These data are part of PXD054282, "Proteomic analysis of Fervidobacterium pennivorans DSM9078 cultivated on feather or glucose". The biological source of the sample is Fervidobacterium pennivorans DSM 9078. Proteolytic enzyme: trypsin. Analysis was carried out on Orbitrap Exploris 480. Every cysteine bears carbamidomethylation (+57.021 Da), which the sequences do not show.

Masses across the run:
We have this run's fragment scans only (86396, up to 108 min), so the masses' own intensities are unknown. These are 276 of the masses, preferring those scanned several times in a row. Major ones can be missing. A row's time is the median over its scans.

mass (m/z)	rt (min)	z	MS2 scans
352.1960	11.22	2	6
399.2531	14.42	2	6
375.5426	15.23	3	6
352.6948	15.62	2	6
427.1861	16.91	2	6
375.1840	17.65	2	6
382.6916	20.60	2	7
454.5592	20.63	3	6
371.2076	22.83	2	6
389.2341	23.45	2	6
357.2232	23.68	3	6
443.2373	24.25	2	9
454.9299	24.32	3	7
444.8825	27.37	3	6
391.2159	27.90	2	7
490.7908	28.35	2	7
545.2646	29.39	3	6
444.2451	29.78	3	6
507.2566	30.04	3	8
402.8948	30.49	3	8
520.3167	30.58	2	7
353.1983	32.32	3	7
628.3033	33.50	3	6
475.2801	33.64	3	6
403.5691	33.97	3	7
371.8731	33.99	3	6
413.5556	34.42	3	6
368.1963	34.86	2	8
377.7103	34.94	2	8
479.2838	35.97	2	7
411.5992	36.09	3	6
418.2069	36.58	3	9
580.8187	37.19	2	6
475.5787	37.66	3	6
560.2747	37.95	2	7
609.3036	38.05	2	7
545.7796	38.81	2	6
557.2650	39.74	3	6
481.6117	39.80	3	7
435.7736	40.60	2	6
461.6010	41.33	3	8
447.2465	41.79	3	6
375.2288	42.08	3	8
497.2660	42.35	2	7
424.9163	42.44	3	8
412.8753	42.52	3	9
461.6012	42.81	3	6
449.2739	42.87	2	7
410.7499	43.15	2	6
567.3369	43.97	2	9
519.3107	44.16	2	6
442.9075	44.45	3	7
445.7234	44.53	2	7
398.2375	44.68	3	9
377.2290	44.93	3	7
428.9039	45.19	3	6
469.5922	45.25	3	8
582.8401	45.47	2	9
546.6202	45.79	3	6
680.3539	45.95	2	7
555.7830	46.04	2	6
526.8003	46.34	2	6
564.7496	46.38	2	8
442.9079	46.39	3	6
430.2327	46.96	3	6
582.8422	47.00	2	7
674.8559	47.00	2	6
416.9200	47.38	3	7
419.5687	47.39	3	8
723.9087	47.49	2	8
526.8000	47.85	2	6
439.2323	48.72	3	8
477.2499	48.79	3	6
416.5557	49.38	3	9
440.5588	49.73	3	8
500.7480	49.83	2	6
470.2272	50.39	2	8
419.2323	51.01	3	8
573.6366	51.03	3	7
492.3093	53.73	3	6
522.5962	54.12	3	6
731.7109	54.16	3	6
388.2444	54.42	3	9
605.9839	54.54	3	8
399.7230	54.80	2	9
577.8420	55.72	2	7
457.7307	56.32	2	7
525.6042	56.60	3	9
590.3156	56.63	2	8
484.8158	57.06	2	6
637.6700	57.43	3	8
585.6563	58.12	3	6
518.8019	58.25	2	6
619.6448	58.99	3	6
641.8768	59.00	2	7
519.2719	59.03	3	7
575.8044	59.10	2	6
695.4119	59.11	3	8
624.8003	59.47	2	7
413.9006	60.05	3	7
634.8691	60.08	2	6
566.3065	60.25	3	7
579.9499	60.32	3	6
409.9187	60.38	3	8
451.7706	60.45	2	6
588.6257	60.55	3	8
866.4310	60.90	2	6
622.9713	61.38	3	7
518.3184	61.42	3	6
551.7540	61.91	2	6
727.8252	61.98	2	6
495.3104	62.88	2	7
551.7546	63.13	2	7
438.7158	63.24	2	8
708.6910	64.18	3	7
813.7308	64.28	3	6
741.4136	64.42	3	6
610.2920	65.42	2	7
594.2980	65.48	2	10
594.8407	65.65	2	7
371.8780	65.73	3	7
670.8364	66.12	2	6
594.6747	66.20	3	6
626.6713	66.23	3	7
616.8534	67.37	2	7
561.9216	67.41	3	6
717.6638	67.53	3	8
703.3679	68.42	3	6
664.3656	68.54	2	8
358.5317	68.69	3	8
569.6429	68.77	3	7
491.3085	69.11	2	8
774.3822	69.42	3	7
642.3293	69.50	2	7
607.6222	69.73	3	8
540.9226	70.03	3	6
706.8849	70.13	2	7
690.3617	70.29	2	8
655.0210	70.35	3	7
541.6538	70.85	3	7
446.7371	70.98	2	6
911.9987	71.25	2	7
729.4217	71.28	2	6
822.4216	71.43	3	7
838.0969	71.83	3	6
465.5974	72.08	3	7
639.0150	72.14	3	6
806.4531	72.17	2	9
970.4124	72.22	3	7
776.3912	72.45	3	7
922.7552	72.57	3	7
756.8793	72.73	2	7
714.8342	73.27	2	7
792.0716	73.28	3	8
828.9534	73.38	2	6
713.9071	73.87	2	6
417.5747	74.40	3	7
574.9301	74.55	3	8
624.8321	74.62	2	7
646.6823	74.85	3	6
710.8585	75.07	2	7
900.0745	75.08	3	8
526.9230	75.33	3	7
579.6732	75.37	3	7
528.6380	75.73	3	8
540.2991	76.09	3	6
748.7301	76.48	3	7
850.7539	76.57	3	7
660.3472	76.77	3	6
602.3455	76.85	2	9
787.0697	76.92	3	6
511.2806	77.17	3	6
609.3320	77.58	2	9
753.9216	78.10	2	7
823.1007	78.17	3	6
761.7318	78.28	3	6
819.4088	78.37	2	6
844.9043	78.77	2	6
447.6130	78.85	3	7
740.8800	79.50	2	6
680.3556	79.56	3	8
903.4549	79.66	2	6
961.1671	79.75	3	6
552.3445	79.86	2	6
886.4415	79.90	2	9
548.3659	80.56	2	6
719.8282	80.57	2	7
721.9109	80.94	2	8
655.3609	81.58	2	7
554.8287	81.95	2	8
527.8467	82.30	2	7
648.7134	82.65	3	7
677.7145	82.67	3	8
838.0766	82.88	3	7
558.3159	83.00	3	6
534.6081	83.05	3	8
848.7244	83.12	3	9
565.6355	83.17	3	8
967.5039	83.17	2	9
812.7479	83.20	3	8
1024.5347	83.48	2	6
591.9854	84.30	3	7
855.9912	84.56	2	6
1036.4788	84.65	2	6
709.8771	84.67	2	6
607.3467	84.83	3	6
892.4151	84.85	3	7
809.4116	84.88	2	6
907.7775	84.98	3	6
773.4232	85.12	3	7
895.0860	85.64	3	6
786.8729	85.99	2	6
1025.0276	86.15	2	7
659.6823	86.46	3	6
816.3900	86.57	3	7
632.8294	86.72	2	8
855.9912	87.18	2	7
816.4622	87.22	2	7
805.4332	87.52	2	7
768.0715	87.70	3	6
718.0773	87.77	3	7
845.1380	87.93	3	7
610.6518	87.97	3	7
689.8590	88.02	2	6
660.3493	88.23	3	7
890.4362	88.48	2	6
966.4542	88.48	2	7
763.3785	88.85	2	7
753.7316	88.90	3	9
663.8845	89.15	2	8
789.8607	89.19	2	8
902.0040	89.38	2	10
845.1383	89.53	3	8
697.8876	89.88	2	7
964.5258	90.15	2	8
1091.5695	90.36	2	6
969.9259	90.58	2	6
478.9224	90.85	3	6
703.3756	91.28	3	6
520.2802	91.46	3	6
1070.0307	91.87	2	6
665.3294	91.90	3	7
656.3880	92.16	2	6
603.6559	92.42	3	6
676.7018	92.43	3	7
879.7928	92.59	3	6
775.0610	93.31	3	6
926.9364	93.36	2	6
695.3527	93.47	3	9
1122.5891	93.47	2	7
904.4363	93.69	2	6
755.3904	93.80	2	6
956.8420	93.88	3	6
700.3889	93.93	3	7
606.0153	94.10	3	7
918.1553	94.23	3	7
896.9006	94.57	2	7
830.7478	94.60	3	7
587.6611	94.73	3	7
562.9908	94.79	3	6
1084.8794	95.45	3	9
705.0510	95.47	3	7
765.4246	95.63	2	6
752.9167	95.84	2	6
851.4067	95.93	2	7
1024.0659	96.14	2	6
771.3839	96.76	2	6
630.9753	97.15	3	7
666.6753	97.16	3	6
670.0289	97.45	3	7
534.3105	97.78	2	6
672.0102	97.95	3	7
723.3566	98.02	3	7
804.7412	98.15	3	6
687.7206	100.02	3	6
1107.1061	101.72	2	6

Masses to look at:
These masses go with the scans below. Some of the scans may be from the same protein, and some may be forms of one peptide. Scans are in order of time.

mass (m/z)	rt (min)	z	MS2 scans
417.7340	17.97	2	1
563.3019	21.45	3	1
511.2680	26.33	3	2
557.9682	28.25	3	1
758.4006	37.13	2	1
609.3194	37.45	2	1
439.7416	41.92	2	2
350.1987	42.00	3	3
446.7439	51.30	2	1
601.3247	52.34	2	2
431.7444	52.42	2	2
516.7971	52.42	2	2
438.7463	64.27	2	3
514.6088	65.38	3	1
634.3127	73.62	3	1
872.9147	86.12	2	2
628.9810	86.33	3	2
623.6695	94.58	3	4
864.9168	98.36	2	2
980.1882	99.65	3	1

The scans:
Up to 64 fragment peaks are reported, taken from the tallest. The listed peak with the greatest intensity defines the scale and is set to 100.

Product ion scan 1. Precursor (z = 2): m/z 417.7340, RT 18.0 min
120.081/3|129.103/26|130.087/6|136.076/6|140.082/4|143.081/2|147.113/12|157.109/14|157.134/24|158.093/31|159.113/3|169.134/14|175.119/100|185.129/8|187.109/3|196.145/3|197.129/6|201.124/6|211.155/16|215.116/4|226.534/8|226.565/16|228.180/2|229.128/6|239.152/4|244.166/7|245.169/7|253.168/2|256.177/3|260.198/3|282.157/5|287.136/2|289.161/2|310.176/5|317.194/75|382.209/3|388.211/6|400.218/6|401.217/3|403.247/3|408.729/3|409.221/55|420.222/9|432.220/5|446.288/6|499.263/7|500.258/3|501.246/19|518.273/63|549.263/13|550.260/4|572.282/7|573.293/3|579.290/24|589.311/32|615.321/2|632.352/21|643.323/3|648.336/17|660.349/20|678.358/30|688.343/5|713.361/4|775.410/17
Leading candidate: RVFDAAR (0.99)
Protein: Cell division protein FtsZ (ftsZ, H9UAH5)
Assigned peaks:
  175.119 y1
  317.194 y3
  432.220 y4
  579.290 y5
  678.358 y6
  256.177 b2
  403.247 b3
  518.273 b4
  589.311 b5
  660.349 b6
  157.109 y1-H2O
  158.093 y1-NH3
  229.128 y2-NH3
  239.152 b2-NH3
  500.258 b4-H2O
  501.246 b4-NH3
  572.282 b5-NH3
  643.323 b6-NH3
  228.180 a2
  632.352 a6
  408.729 parent-H2O(2+)
  409.221 parent-NH3(2+)
  143.081 int(AA)
  120.081 imm(F)

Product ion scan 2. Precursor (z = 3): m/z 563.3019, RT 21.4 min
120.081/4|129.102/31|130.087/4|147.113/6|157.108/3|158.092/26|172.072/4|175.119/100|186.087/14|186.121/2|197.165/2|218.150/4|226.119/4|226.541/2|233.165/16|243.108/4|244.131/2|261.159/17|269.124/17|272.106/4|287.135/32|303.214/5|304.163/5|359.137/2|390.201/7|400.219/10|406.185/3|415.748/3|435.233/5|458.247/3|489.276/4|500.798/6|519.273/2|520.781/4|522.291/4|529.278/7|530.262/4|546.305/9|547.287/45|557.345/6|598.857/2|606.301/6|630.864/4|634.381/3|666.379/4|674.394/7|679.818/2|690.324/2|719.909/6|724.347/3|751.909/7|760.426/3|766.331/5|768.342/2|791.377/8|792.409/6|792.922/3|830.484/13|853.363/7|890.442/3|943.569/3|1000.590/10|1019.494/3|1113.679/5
Leading candidate: NAGNAM(+15.99)LGIGVGKGEKR (0.99)
Protein: Cell division protein FtsZ (ftsZ, H9UAH5)
Assigned peaks:
  175.119 y1
  303.214 y2
  489.276 y4
  674.394 y6
  830.484 y8
  415.748 y8(2+)
  943.569 y9
  1000.590 y10
  500.798 y10(2+)
  1113.679 y11
  557.345 y11(2+)
  630.864 y12(2+)
  666.379 y13(2+)
  751.909 y15(2+)
  186.087 b2
  243.108 b3
  157.108 y1-H2O
  598.857 y12-CH4SO(2+)
  634.381 y13-CH4SO(2+)
  719.909 y15-CH4SO(2+)
  158.092 a2

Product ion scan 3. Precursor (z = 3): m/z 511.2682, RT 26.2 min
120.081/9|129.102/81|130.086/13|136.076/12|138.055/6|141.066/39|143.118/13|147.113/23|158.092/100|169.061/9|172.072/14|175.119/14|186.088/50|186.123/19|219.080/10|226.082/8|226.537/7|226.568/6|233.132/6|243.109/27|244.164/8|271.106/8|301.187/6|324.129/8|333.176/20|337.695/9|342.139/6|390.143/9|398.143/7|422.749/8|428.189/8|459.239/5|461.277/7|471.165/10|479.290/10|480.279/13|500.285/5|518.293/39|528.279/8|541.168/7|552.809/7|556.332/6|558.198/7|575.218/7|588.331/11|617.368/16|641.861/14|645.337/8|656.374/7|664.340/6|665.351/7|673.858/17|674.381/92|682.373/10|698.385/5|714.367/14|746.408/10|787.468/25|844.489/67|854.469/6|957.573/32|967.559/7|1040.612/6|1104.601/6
Against scan 2, the neutral mass is about 156.10 Da lighter. The peaks in common include that scan's b2 and b3. Moved by the same mass, divided by the ion's charge: scan 2's y2 to 147.113 (y1 here), y4 to 333.176 (y3 here), y6 to 518.293 (y5 here), y8 to 674.381 (y7 here), y8(2+) to 337.695 (y7(2+) here).
Leading candidate: NAGNAM(+15.99)LGIGVGKGEK (0.99)
Protein: Cell division protein FtsZ (ftsZ, H9UAH5)
Assigned peaks:
  147.113 y1
  333.176 y3
  461.277 y4
  518.293 y5
  617.368 y6
  674.381 y7
  337.695 y7(2+)
  787.468 y8
  844.489 y9
  422.749 y9(2+)
  957.573 y10
  479.290 y10(2+)
  1104.601 y11
  552.809 y11(2+)
  588.331 y12(2+)
  673.858 y14(2+)
  186.088 b2
  243.109 b3
  428.189 b5
  575.218 b6
  129.102 y1-H2O
  130.086 y1-NH3
  500.285 y5-H2O
  656.374 y7-H2O
  1040.612 y11-CH4SO
  641.861 y14-CH4SO(2+)
  665.351 y14-NH3(2+)
  169.061 b2-NH3
  226.082 b3-NH3
  558.198 b6-NH3
  158.092 a2
  172.072 int(GN)
  186.123 int(GK)
  219.080 int(AM(+15.99))
  390.143 int(GNAM(+15.99))

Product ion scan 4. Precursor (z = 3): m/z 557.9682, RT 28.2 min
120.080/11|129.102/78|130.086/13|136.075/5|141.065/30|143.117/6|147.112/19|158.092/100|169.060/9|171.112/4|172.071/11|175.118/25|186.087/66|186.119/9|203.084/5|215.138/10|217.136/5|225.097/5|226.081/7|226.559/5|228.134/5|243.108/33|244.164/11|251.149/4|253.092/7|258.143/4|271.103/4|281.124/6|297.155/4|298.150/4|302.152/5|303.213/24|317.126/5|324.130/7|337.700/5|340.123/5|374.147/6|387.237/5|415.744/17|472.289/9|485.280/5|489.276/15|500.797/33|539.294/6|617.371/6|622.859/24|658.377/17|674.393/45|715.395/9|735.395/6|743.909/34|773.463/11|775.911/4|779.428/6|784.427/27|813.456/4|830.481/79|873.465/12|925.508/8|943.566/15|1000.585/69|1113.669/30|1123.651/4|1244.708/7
Compared with scan 2, the neutral mass is about 16.00 Da lighter. Shared peaks include scan 2's y4, y6, y8, y8(2+), y9, y10, y10(2+) and y11. Shifted by that mass, divided by the ion's charge: scan 2's y12(2+) to 622.859, y13(2+) to 658.377, y15(2+) to 743.909.
Leading candidate: NAGNAMLGIGVGKGEKR (0.99)
Protein: Cell division protein FtsZ (ftsZ, H9UAH5)
Assigned peaks:
  175.118 y1
  303.213 y2
  489.276 y4
  617.371 y5
  674.393 y6
  337.700 y6(2+)
  773.463 y7
  387.237 y7(2+)
  830.481 y8
  415.744 y8(2+)
  943.566 y9
  472.289 y9(2+)
  1000.585 y10
  500.797 y10(2+)
  1113.669 y11
  1244.708 y12
  622.859 y12(2+)
  658.377 y13(2+)
  715.395 y14(2+)
  743.909 y15(2+)
  779.428 y16(2+)
  186.087 b2
  243.108 b3
  813.456 y8-NH3
  735.395 y15-NH3(2+)
  169.060 b2-NH3
  225.097 b3-H2O
  226.081 b3-NH3
  340.123 b4-NH3
  158.092 a2
  143.117 int(LG-CO)
  171.112 int(LG)
  172.071 int(GN)
  203.084 int(AM)
  228.134 int(GIG)
  258.143 int(EK)
  302.152 int(MLG)
  317.126 int(NAM)
  374.147 int(GNAM)

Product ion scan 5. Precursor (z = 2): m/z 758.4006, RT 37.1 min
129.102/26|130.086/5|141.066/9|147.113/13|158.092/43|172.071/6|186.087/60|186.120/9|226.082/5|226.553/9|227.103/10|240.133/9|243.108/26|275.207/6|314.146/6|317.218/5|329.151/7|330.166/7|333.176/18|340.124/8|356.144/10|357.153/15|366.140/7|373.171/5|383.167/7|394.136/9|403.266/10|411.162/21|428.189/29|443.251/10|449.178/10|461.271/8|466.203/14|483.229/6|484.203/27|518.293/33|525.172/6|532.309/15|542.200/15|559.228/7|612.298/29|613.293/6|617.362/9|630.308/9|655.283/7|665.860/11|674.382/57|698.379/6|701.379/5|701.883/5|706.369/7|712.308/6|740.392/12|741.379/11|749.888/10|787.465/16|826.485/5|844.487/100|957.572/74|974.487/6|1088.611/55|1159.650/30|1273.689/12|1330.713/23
Compared with scan 3, the neutral mass is about 16.00 Da lighter. Recurring here: that scan's y3, y4, y5, y6, y7, y8, y9 and y10. Shifted by that mass, divided by the ion's charge: that scan's b6 to 559.228, y11 to 1088.611, y14(2+) to 665.860.
Leading candidate: NAGNAMLGIGVGKGEK (0.99)
Protein: Cell division protein FtsZ (ftsZ, H9UAH5)
Assigned peaks:
  147.113 y1
  333.176 y3
  461.271 y4
  518.293 y5
  617.362 y6
  674.382 y7
  787.465 y8
  844.487 y9
  957.572 y10
  1088.611 y11
  1159.650 y12
  1273.689 y13
  1330.713 y14
  665.860 y14(2+)
  701.379 y15(2+)
  186.087 b2
  243.108 b3
  357.153 b4
  428.189 b5
  559.228 b6
  129.102 y1-H2O
  130.086 y1-NH3
  226.082 b3-NH3
  340.124 b4-NH3
  411.162 b5-NH3
  542.200 b6-NH3
  655.283 b7-NH3
  712.308 b8-NH3
  158.092 a2
  749.888 parent-NH3(2+)
  172.071 int(GN)
  314.146 int(AGNA)
  701.883 y15(2+)+i

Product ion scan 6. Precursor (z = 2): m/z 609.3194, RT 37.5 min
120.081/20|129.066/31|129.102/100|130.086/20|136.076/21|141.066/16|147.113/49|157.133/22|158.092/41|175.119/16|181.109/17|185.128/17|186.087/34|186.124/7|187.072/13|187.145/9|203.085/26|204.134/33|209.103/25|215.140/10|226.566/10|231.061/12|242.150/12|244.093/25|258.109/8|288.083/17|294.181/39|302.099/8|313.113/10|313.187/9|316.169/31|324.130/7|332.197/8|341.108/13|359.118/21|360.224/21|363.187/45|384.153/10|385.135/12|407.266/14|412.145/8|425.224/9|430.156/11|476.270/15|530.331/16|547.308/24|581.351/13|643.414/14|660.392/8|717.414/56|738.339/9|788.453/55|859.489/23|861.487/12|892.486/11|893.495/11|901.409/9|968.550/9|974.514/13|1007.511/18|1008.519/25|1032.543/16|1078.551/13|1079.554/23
Relative to scan 3, the neutral mass is about 314.16 Da lighter. The peaks in common include scan 3's b2 and y1. Moved by the same mass: that scan's y5 to 204.134 (y2 here), y7 to 360.224 (y4 here), y9 to 530.331 (y6 here), y10 to 643.414 (y7 here).
Leading candidate: NAGNAM(+15.99)LGIGVGK (0.99)
Protein: Cell division protein FtsZ (ftsZ, H9UAH5)
Assigned peaks:
  147.113 y1
  204.134 y2
  360.224 y4
  530.331 y6
  643.414 y7
  861.487 y9
  1032.543 y11
  186.087 b2
  129.102 y1-H2O
  130.086 y1-NH3
  186.124 y2-H2O
  968.550 y11-CH4SO
  158.092 a2
Probable co-eluting peptide: AGDDAAGLAISEK, charge 2, m/z 609.30; its peaks: b2 129.066, b3 244.093, b4 359.118, y3 363.187, b5 430.156, y4 476.270, y5 547.308, y6 660.392, y7 717.414, y8 788.453, y9 859.489, y10 974.514

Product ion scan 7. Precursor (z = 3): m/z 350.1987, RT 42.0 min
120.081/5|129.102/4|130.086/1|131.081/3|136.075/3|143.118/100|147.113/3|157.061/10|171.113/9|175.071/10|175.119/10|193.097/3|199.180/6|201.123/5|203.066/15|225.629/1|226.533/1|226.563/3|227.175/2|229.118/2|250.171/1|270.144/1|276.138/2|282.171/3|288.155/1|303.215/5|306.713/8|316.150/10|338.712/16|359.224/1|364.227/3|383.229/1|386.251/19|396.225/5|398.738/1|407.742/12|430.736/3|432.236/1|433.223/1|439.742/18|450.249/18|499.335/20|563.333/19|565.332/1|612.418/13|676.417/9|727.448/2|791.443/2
Leading candidate: GISDLIM(+15.99)KR (0.99)
Protein: Cell division protein FtsZ (ftsZ, H9UAH5)
Assigned peaks:
  175.119 y1
  303.215 y2
  450.249 y3
  225.629 y3(2+)
  563.333 y4
  282.171 y4(2+)
  676.417 y5
  338.712 y5(2+)
  791.443 y6
  396.225 y6(2+)
  439.742 y7(2+)
  171.113 b2
  386.251 y3-CH4SO
  432.236 y3-H2O
  433.223 y3-NH3
  499.335 y4-CH4SO
  250.171 y4-CH4SO(2+)
  612.418 y5-CH4SO
  306.713 y5-CH4SO(2+)
  727.448 y6-CH4SO
  364.227 y6-CH4SO(2+)
  407.742 y7-CH4SO(2+)
  430.736 y7-H2O(2+)
  143.118 a2
  175.071 int(SD-CO)
  199.180 int(LI-CO)
  201.123 int(IS)
  203.066 int(SD)
  227.175 int(LI)
  229.118 int(DL)
  276.138 int(M(+15.99)K)
  316.150 int(ISD)

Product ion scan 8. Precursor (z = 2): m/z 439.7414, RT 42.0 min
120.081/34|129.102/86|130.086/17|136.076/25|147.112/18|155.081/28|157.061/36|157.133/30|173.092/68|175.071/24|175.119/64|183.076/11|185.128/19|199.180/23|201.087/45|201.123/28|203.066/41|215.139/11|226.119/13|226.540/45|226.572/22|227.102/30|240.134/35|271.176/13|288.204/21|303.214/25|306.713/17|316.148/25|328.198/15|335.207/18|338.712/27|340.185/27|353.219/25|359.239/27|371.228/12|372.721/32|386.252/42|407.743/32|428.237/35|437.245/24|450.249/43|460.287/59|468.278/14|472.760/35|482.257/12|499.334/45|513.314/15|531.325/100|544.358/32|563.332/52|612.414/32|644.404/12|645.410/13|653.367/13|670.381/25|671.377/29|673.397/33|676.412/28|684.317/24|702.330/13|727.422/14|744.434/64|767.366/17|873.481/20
Relative to scan 7, the neutral mass is about 170.11 Da lighter. Shared peaks include scan 7's y1, y2, y3, y4, y5 and y5(2+).
Leading candidate: SDLIM(+15.99)KR (0.99)
Protein: Cell division protein FtsZ (ftsZ, H9UAH5)
Assigned peaks:
  175.119 y1
  303.214 y2
  450.249 y3
  563.332 y4
  676.412 y5
  338.712 y5(2+)
  203.066 b2
  316.148 b3
  386.252 y3-CH4SO
  499.334 y4-CH4SO
  612.414 y5-CH4SO
  306.713 y5-CH4SO(2+)
  175.071 a2
  407.743 parent-CH4SO(2+)

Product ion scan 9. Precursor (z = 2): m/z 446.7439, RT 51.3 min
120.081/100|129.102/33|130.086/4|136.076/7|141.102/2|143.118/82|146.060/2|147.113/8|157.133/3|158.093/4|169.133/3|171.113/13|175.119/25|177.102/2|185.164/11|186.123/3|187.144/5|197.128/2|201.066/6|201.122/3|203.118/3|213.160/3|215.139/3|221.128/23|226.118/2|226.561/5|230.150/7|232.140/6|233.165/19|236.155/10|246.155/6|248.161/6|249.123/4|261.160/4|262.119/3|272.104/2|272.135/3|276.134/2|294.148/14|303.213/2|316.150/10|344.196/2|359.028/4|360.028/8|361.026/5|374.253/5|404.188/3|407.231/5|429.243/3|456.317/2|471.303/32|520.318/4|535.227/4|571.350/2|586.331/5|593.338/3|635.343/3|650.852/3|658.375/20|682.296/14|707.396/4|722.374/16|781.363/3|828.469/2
Relative to scan 7, this peptide measures about 156.10 Da lighter. Recurring here: scan 7's b2. Moved by the same mass: that scan's y2 to 147.113 (y1 here), y3 to 294.148 (y2 here), y4 to 407.231 (y3 here), y5 to 520.318 (y4 here), y6 to 635.343 (y5 here).
Leading candidate: GISDLIM(+15.99)K (0.99)
Protein: Cell division protein FtsZ (ftsZ, H9UAH5)
Assigned peaks:
  147.113 y1
  294.148 y2
  407.231 y3
  520.318 y4
  635.343 y5
  722.374 y6
  171.113 b2
  129.102 y1-H2O
  130.086 y1-NH3
  456.317 y4-CH4SO
  658.375 y6-CH4SO
  143.118 a2
  230.150 a3
  316.150 int(ISD)
Probable co-eluting peptide: LVFMGDGR, charge 2, m/z 447.73; its peaks: y1 175.119, b2 213.160, y2 232.140, y4 404.188, y5 535.227, y6 682.296, y7 781.363

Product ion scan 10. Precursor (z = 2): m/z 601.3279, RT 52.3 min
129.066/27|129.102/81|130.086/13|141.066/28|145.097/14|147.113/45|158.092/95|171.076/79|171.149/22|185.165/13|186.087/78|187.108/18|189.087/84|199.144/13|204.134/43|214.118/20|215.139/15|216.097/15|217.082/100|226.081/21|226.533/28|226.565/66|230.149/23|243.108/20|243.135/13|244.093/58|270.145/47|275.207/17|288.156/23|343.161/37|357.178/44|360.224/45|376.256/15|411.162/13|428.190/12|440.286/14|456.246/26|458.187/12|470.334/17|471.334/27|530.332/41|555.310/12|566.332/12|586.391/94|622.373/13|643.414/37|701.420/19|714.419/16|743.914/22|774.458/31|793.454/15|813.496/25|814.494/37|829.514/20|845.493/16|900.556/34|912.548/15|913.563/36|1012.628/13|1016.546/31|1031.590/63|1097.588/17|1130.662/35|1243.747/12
Compared with scan 6, this peptide measures about 15.98 Da lighter. Shared peaks include scan 6's b2, y1, y2, y4, y6 and y7. Shifted by that mass: scan 6's y9 to 845.493, y11 to 1016.546.
Leading candidate: NAGNAMLGIGVGK (0.90)
Protein: Cell division protein FtsZ (ftsZ, H9UAH5)
Assigned peaks:
  147.113 y1
  204.134 y2
  360.224 y4
  530.332 y6
  643.414 y7
  774.458 y8
  845.493 y9
  1016.546 y11
  186.087 b2
  243.108 b3
  428.190 b5
  129.102 y1-H2O
  130.086 y1-NH3
  187.108 y2-NH3
  226.081 b3-NH3
  411.162 b5-NH3
  158.092 a2
  214.118 int(GVG)

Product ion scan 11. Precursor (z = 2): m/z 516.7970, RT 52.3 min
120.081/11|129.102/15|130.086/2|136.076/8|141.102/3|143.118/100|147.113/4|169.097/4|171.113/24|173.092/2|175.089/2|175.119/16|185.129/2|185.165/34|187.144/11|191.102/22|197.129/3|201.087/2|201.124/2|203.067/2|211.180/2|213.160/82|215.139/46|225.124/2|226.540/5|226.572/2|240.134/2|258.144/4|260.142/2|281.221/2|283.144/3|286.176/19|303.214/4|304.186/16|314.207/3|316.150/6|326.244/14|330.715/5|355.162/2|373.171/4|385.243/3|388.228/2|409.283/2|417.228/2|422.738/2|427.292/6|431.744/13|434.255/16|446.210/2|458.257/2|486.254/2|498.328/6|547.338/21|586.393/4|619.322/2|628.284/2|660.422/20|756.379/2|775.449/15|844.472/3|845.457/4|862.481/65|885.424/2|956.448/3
Compared with scan 7, the neutral mass is about 15.99 Da lighter. Recurring here: that scan's b2, y1 and y2. Moved by the same mass, divided by the ion's charge: that scan's y3 to 434.255, y4 to 547.338, y5 to 660.422, y5(2+) to 330.715, y6 to 775.449.
Leading candidate: GISDLIMKR (0.99)
Protein: Cell division protein FtsZ (ftsZ, H9UAH5)
Assigned peaks:
  175.119 y1
  303.214 y2
  434.255 y3
  547.338 y4
  660.422 y5
  330.715 y5(2+)
  775.449 y6
  388.228 y6(2+)
  862.481 y7
  431.744 y7(2+)
  171.113 b2
  258.144 b3
  373.171 b4
  486.254 b5
  417.228 y3-NH3
  844.472 y7-H2O
  845.457 y7-NH3
  422.738 y7-H2O(2+)
  240.134 b3-H2O
  355.162 b4-H2O
  143.118 a2
  458.257 a5
  201.124 int(IS)
  203.067 int(SD)
  260.142 int(MK)
  316.150 int(ISD)

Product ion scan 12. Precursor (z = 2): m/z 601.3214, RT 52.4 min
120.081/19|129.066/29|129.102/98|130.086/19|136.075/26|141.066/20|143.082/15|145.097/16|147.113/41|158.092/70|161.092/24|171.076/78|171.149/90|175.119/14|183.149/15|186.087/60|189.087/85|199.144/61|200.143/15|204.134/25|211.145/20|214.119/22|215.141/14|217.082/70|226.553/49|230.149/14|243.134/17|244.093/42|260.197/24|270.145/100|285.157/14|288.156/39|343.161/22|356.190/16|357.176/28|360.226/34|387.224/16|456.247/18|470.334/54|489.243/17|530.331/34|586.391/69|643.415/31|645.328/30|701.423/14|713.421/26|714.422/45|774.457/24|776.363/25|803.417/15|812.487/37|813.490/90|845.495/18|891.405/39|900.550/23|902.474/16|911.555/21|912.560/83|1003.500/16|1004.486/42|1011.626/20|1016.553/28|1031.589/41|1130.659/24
Same precursor as scan 10 and at about the same time. Shared peaks include that scan's y1, y2, y4, y6, y7, y8, y9 and y11.
Leading candidate: NAGNAMLGIGVGK (0.99)
Protein: Cell division protein FtsZ (ftsZ, H9UAH5)
Assigned peaks:
  147.113 y1
  204.134 y2
  360.226 y4
  530.331 y6
  643.415 y7
  774.457 y8
  845.495 y9
  1016.553 y11
  186.087 b2
  129.102 y1-H2O
  130.086 y1-NH3
  158.092 a2
Probable co-eluting peptide: STVVVNEPILK, charge 2, m/z 599.85; its peaks: b2 189.087, y2 260.197, b3 288.156, b4 387.224, y4 470.334, y6 713.421, y7 812.487, y8 911.555

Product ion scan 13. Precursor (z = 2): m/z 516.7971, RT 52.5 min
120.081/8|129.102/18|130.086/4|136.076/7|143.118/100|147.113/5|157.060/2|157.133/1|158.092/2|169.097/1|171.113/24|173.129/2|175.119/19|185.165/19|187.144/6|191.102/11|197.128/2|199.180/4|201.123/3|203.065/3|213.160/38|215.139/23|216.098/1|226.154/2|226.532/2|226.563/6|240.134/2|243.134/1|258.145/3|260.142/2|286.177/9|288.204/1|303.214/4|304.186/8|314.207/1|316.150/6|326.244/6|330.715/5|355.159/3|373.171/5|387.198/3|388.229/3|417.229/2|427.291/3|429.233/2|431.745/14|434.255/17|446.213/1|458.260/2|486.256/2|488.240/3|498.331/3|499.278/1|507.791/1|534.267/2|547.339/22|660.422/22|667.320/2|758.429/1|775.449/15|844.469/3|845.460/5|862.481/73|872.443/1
The same precursor as scan 11 and at about the same time. The peaks in common include that scan's y3, y4, y5, y5(2+), y6, y6(2+), y7 and y7(2+).
Leading candidate: GISDLIMKR (0.99)
Protein: Cell division protein FtsZ (ftsZ, H9UAH5)
Assigned peaks:
  175.119 y1
  303.214 y2
  434.255 y3
  547.339 y4
  660.422 y5
  330.715 y5(2+)
  775.449 y6
  388.229 y6(2+)
  862.481 y7
  431.745 y7(2+)
  171.113 b2
  258.145 b3
  373.171 b4
  486.256 b5
  158.092 y1-NH3
  417.229 y3-NH3
  758.429 y6-NH3
  844.469 y7-H2O
  845.460 y7-NH3
  240.134 b3-H2O
  355.159 b4-H2O
  143.118 a2
  458.260 a5
  507.791 parent-H2O(2+)
  173.129 int(IS-CO)
  201.123 int(IS)
  203.065 int(SD)
  260.142 int(MK)
  316.150 int(ISD)
  429.233 int(ISDL)

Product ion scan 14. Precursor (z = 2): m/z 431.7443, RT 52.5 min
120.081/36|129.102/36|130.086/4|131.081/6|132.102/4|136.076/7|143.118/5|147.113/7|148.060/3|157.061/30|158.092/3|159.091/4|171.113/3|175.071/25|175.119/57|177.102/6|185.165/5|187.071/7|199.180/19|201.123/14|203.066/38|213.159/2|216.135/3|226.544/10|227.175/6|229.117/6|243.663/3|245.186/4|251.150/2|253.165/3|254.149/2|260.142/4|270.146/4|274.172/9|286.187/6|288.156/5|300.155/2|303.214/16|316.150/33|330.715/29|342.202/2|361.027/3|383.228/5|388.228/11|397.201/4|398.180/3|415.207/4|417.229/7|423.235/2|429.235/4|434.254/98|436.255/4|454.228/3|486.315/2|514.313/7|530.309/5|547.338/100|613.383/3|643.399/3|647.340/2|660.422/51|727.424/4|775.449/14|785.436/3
Relative to scan 8, the neutral mass is about 15.99 Da lighter. The peaks in common include scan 8's b2, b3, y1 and y2. Shifted by that mass, divided by the ion's charge: that scan's y3 to 434.254, y4 to 547.338, y5 to 660.422, y5(2+) to 330.715.
Leading candidate: SDLIMKR (0.99)
Protein: Cell division protein FtsZ (ftsZ, H9UAH5)
Assigned peaks:
  175.119 y1
  303.214 y2
  434.254 y3
  547.338 y4
  274.172 y4(2+)
  660.422 y5
  330.715 y5(2+)
  775.449 y6
  388.228 y6(2+)
  203.066 b2
  316.150 b3
  429.235 b4
  158.092 y1-NH3
  286.187 y2-NH3
  417.229 y3-NH3
  530.309 y4-NH3
  643.399 y5-NH3
  175.071 a2
  288.156 a3
  423.235 parent-NH3(2+)
  199.180 int(LI-CO)
  201.123 int(DL-CO)
  227.175 int(LI)
  229.117 int(DL)
  260.142 int(MK)
  342.202 int(DLI)

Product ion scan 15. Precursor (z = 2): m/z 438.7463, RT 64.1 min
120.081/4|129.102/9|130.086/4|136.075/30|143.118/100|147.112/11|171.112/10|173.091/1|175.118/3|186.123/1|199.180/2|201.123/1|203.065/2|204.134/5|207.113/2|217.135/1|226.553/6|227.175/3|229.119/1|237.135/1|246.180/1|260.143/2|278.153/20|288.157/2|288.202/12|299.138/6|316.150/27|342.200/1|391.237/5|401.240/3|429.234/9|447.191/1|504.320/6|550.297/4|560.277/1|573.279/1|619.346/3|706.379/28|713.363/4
Compared with scan 9, this peptide measures about 16.00 Da lighter. The peaks in common include scan 9's b2 and y1. Moved by the same mass: scan 9's y2 to 278.153, y3 to 391.237, y4 to 504.320, y5 to 619.346, y6 to 706.379.
Leading candidate: GISDLIMK (0.99)
Protein: Cell division protein FtsZ (ftsZ, H9UAH5)
Assigned peaks:
  147.112 y1
  278.153 y2
  391.237 y3
  504.320 y4
  619.346 y5
  706.379 y6
  171.112 b2
  129.102 y1-H2O
  130.086 y1-NH3
  260.143 y2-H2O
  143.118 a2
  199.180 int(LI-CO)
  201.123 int(IS)
  203.065 int(SD)
  227.175 int(LI)
  229.119 int(DL)
  316.150 int(ISD)
  342.200 int(DLI)
  429.234 int(ISDL)

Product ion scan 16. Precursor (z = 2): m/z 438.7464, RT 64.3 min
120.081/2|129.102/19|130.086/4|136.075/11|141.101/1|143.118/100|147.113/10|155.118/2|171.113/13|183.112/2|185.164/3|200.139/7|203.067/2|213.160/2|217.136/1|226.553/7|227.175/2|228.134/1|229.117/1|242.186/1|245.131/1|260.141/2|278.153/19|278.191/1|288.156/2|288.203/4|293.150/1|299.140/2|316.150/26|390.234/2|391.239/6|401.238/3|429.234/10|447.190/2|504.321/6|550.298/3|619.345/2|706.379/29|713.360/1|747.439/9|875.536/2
The same precursor as scan 15 and at about the same time. The peaks in common include that scan's b2, y1, y2, y3, y4, y5 and y6.
Leading candidate: GISDLIMK (0.99)
Protein: Cell division protein FtsZ (ftsZ, H9UAH5)
Assigned peaks:
  147.113 y1
  278.153 y2
  391.239 y3
  504.321 y4
  619.345 y5
  706.379 y6
  171.113 b2
  129.102 y1-H2O
  130.086 y1-NH3
  260.141 y2-H2O
  143.118 a2
  203.067 int(SD)
  217.136 int(IM-CO)
  227.175 int(LI)
  229.117 int(DL)
  245.131 int(IM)
  316.150 int(ISD)
  429.234 int(ISDL)

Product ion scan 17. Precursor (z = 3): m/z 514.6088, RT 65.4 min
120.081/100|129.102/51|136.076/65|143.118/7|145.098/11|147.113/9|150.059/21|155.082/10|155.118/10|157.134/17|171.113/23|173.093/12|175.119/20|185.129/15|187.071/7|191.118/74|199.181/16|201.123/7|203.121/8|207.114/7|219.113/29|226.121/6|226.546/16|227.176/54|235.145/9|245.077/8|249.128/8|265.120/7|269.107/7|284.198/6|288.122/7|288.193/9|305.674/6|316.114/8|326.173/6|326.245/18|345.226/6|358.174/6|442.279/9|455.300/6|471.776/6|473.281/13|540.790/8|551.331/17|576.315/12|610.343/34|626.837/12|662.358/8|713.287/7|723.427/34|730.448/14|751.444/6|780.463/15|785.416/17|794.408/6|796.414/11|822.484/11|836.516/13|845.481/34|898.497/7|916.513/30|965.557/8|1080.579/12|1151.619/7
Leading candidate: AFATADEILHQAVR (0.99)
Protein: Cell division protein FtsZ (ftsZ, H9UAH5)
Assigned peaks:
  175.119 y1
  345.226 y3
  473.281 y4
  610.343 y5
  305.674 y5(2+)
  723.427 y6
  836.516 y7
  965.557 y8
  1080.579 y9
  540.790 y9(2+)
  1151.619 y10
  576.315 y10(2+)
  626.837 y11(2+)
  662.358 y12(2+)
  219.113 b2
  191.118 a2
  288.122 int(TAD)
  316.114 int(ADE)
  120.081 imm(F)

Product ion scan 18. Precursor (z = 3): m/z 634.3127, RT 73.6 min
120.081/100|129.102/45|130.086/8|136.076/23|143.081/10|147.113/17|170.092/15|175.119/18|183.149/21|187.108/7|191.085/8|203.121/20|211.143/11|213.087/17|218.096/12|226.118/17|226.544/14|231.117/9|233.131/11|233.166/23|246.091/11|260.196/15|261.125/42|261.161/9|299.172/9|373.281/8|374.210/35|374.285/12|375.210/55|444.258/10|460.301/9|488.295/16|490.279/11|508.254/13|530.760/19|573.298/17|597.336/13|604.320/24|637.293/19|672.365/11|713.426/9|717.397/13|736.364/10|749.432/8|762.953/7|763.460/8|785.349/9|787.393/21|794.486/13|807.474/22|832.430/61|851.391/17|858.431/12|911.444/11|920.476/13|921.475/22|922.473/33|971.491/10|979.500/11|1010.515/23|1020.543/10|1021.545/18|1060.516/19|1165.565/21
Leading candidate: RGYINLDFADVESVM(+15.99)R (0.99)
Protein: Cell division protein FtsZ (ftsZ, H9UAH5)
Assigned peaks:
  175.119 y1
  508.254 y4
  637.293 y5
  736.364 y6
  851.391 y7
  490.279 b4
  604.320 b5
  717.397 b6
  832.430 b7
  979.500 b8
  1165.565 b10
  444.258 y4-CH4SO
  573.298 y5-CH4SO
  672.365 y6-CH4SO
  787.393 y7-CH4SO
  858.431 y8-CH4SO
  120.081 imm(F)
  136.076 imm(Y)

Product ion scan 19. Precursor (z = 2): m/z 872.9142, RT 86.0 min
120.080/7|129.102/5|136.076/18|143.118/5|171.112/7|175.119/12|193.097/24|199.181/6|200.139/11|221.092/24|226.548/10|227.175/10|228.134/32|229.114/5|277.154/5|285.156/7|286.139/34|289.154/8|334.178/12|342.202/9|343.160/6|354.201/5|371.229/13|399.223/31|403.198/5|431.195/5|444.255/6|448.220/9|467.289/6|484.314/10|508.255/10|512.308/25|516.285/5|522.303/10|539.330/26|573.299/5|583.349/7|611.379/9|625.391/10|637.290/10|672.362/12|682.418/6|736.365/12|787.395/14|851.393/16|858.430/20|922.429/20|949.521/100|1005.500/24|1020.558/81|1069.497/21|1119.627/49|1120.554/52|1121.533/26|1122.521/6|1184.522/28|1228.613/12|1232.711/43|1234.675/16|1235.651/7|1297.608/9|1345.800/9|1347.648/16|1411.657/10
Against scan 18, this peptide measures about 156.10 Da lighter. Shared peaks include scan 18's y1, y4, y6 and y7. Shifted by that mass: that scan's b4 to 334.178 (b3 here), b5 to 448.220 (b4 here).
Leading candidate: GYINLDFADVESVM(+15.99)R (0.99)
Protein: Cell division protein FtsZ (ftsZ, H9UAH5)
Assigned peaks:
  175.119 y1
  508.255 y4
  736.365 y6
  851.393 y7
  922.429 y8
  1069.497 y9
  1184.522 y10
  1297.608 y11
  1411.657 y12
  221.092 b2
  334.178 b3
  448.220 b4
  444.255 y4-CH4SO
  573.299 y5-CH4SO
  672.362 y6-CH4SO
  787.395 y7-CH4SO
  858.430 y8-CH4SO
  1005.500 y9-CH4SO
  1347.648 y12-CH4SO
  431.195 b4-NH3
  193.097 a2
  343.160 int(NLD)
  120.080 imm(F)
  136.076 imm(Y)
Probable co-eluting peptide: GLDLILVAPNAQPPVAR, charge 2, m/z 872.51; its peaks: b2 171.112, b3 286.139, b4 399.223, b5 512.308, y5 539.330, b6 625.391, y9 949.521, y10 1020.558, y11 1119.627, y12 1232.711, y13 1345.800

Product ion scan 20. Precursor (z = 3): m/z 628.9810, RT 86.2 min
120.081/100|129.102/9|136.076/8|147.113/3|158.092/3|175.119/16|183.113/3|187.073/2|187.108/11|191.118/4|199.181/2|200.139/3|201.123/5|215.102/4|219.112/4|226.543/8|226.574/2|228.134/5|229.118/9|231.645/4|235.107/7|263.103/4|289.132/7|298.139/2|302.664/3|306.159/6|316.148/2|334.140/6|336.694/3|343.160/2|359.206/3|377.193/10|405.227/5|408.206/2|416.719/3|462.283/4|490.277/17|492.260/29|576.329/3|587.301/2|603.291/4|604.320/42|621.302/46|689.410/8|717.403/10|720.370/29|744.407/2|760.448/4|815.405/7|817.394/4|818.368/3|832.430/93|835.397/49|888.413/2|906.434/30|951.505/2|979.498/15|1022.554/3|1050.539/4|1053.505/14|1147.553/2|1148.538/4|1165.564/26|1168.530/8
Relative to scan 18, this peptide measures about 16.00 Da lighter. Shared peaks include that scan's b4, b5, b6, b7, b8, b10 and y1. Moved by the same mass: scan 18's y4 to 492.260, y5 to 621.302, y6 to 720.370, y7 to 835.397.
Leading candidate: RGYINLDFADVESVMR (0.99)
Protein: Cell division protein FtsZ (ftsZ, H9UAH5)
Assigned peaks:
  175.119 y1
  306.159 y2
  405.227 y3
  492.260 y4
  621.302 y5
  720.370 y6
  835.397 y7
  906.434 y8
  1053.505 y9
  1168.530 y10
  377.193 b3
  490.277 b4
  604.320 b5
  302.664 b5(2+)
  717.403 b6
  359.206 b6(2+)
  832.430 b7
  416.719 b7(2+)
  979.498 b8
  1050.539 b9
  1165.564 b10
  158.092 y1-NH3
  289.132 y2-NH3
  603.291 y5-H2O
  817.394 y7-H2O
  818.368 y7-NH3
  815.405 b7-NH3
  408.206 b7-NH3(2+)
  1147.553 b10-H2O
  1148.538 b10-NH3
  462.283 a4
  576.329 a5
  689.410 a6
  951.505 a8
  187.073 int(AD)
  187.108 int(SV)
  191.118 int(FA-CO)
  200.139 int(IN-CO)
  201.123 int(LD-CO)
  215.102 int(DV)
  219.112 int(FA)
  228.134 int(IN)
  229.118 int(LD)
  235.107 int(DF-CO)
  263.103 int(DF)
  298.139 int(VES-H2O)
  316.148 int(VES)
  334.140 int(DFA)
  343.160 int(NLD)
  120.081 imm(F)
  136.076 imm(Y)

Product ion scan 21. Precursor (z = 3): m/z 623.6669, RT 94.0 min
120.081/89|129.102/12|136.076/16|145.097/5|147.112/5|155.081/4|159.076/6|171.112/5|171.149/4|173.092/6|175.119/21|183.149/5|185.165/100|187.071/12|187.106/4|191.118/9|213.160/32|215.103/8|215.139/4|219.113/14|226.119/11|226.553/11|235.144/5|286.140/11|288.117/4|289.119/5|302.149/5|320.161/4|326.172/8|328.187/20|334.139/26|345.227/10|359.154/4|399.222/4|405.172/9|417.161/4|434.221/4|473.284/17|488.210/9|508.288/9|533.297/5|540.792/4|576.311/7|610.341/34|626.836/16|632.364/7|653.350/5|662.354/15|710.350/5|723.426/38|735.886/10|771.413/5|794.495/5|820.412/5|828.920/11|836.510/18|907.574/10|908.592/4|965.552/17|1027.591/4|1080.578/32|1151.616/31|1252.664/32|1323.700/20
Compared with scan 17, the neutral mass is about 327.17 Da heavier. Recurring here: that scan's y7, y8, y9, y9(2+), y10, y10(2+), y11(2+) and y12(2+).
Leading candidate: IVDAFATADEILHQAVR (0.99)
Protein: Cell division protein FtsZ (ftsZ, H9UAH5)
Assigned peaks:
  175.119 y1
  345.227 y3
  473.284 y4
  610.341 y5
  723.426 y6
  836.510 y7
  965.552 y8
  1080.578 y9
  540.792 y9(2+)
  1151.616 y10
  576.311 y10(2+)
  1252.664 y11
  626.836 y11(2+)
  1323.700 y12
  662.354 y12(2+)
  735.886 y13(2+)
  771.413 y14(2+)
  828.920 y15(2+)
  213.160 b2
  328.187 b3
  399.222 b4
  653.350 y12-H2O(2+)
  820.412 y15-NH3(2+)
  185.165 a2
  145.097 int(AT-CO)
  155.081 int(AT-H2O)
  159.076 int(DA-CO)
  171.112 int(AV)
  173.092 int(AT)
  187.071 int(DA)
  187.106 int(VD-CO)
  191.118 int(AF-CO)
  215.103 int(VD)
  219.113 int(AF)
  286.140 int(VDA)
  288.117 int(TAD)
  302.149 int(FAT-H2O)
  320.161 int(FAT)
  334.139 int(DAF)
  359.154 int(ATAD)
  417.161 int(TADE)
  120.081 imm(F)

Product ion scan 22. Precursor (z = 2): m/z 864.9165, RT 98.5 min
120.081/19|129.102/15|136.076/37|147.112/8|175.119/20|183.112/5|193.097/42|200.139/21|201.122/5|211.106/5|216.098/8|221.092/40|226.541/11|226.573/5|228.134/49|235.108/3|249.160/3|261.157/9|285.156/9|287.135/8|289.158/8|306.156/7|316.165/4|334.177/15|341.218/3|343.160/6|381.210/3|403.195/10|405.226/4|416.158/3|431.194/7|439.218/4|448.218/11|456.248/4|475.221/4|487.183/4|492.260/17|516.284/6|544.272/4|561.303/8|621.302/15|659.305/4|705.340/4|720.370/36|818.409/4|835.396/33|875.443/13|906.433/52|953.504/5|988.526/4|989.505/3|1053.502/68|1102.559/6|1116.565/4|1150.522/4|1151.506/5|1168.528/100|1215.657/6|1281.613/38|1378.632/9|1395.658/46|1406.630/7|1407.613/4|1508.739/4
Compared with scan 19, the neutral mass is about 16.00 Da lighter. Recurring here: that scan's b2, b3, b4 and y1. Moved by the same mass: that scan's y4 to 492.260, y6 to 720.370, y7 to 835.396, y8 to 906.433, y9 to 1053.502.
Leading candidate: GYINLDFADVESVMR (0.99)
Protein: Cell division protein FtsZ (ftsZ, H9UAH5)
Assigned peaks:
  175.119 y1
  306.156 y2
  405.226 y3
  492.260 y4
  621.302 y5
  720.370 y6
  835.396 y7
  906.433 y8
  1053.502 y9
  1168.528 y10
  1281.613 y11
  1395.658 y12
  1508.739 y13
  221.092 b2
  334.177 b3
  448.218 b4
  561.303 b5
  1150.522 y10-H2O
  1151.506 y10-NH3
  1378.632 y12-NH3
  316.165 b3-H2O
  431.194 b4-NH3
  544.272 b5-NH3
  659.305 b6-NH3
  193.097 a2
  200.139 int(IN-CO)
  228.134 int(IN)
  341.218 int(INL)
  343.160 int(NLD)
  456.248 int(INLD)
  120.081 imm(F)
  136.076 imm(Y)

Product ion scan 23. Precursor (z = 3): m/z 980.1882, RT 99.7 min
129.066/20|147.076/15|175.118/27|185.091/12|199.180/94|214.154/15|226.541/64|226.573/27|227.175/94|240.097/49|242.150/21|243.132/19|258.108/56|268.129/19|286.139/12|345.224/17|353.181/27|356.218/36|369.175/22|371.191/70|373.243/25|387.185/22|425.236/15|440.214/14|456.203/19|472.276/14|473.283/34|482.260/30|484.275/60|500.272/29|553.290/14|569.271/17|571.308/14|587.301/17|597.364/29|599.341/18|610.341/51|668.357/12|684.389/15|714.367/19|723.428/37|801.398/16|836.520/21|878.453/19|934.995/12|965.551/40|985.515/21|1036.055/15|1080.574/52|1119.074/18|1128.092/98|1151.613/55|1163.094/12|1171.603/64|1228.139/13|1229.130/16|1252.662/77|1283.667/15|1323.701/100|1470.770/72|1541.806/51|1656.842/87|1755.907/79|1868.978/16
Relative to scan 21, this peptide measures about 1069.56 Da heavier. The peaks in common include that scan's y4, y5, y6, y8, y9, y10, y11 and y12.
Leading candidate: LLEQLSPSTTIVDAFATADEILHQAVR (0.99)
Protein: Cell division protein FtsZ (ftsZ, H9UAH5)
Assigned peaks:
  175.118 y1
  345.224 y3
  473.283 y4
  610.341 y5
  723.428 y6
  965.551 y8
  1080.574 y9
  1151.613 y10
  1252.662 y11
  1323.701 y12
  1470.770 y13
  1541.806 y14
  1656.842 y15
  1755.907 y16
  878.453 y16(2+)
  1868.978 y17
  934.995 y17(2+)
  985.515 y18(2+)
  1036.055 y19(2+)
  1128.092 y21(2+)
  1171.603 y22(2+)
  1228.139 y23(2+)
  227.175 b2
  356.218 b3
  484.275 b4
  597.364 b5
  684.389 b6
  1119.074 y21-H2O(2+)
  1163.094 y22-NH3(2+)
  1283.667 y24-NH3(2+)
  199.180 a2
  185.091 int(SP)
  214.154 int(QL-CO)
  240.097 int(EQ-H2O)
  242.150 int(QL)
  243.132 int(LE)
  258.108 int(EQ)
  268.129 int(PST-H2O)
  286.139 int(PST)
  353.181 int(LEQ-H2O)
  371.191 int(LEQ)
  387.185 int(PSTT)
  500.272 int(PSTTI)
  599.341 int(PSTTIV)

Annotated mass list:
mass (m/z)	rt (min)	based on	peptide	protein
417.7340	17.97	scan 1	RVFDAAR	ftsZ
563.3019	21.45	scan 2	NAGNAM(+15.99)LGIGVGKGEKR	ftsZ
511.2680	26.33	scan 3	NAGNAM(+15.99)LGIGVGKGEK	ftsZ
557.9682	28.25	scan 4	NAGNAMLGIGVGKGEKR	ftsZ
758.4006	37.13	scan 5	NAGNAMLGIGVGKGEK	ftsZ
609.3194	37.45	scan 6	NAGNAM(+15.99)LGIGVGK	ftsZ
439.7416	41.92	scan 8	SDLIM(+15.99)KR	ftsZ
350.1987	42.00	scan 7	GISDLIM(+15.99)KR	ftsZ
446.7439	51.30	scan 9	GISDLIM(+15.99)K	ftsZ
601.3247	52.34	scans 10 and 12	NAGNAMLGIGVGK	ftsZ
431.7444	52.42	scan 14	SDLIMKR	ftsZ
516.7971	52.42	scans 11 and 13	GISDLIMKR	ftsZ
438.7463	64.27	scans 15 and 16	GISDLIMK	ftsZ
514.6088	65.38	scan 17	AFATADEILHQAVR	ftsZ
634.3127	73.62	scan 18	RGYINLDFADVESVM(+15.99)R	ftsZ
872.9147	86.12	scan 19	GYINLDFADVESVM(+15.99)R	ftsZ
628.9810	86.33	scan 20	RGYINLDFADVESVMR	ftsZ
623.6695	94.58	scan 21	IVDAFATADEILHQAVR	ftsZ
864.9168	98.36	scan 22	GYINLDFADVESVMR	ftsZ
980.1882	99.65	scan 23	LLEQLSPSTTIVDAFATADEILHQAVR	ftsZ

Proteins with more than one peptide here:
- Scans 1, 2, 3, 4, 5, 6, 7, 8, 9, 10, 11, 12, 13, 14, 15, 16, 17, 18, 19, 20, 21, 22 and 23: 12 peptides of Cell division protein FtsZ (ftsZ, H9UAH5). These scans cover residues 178-251 of its 353 residues.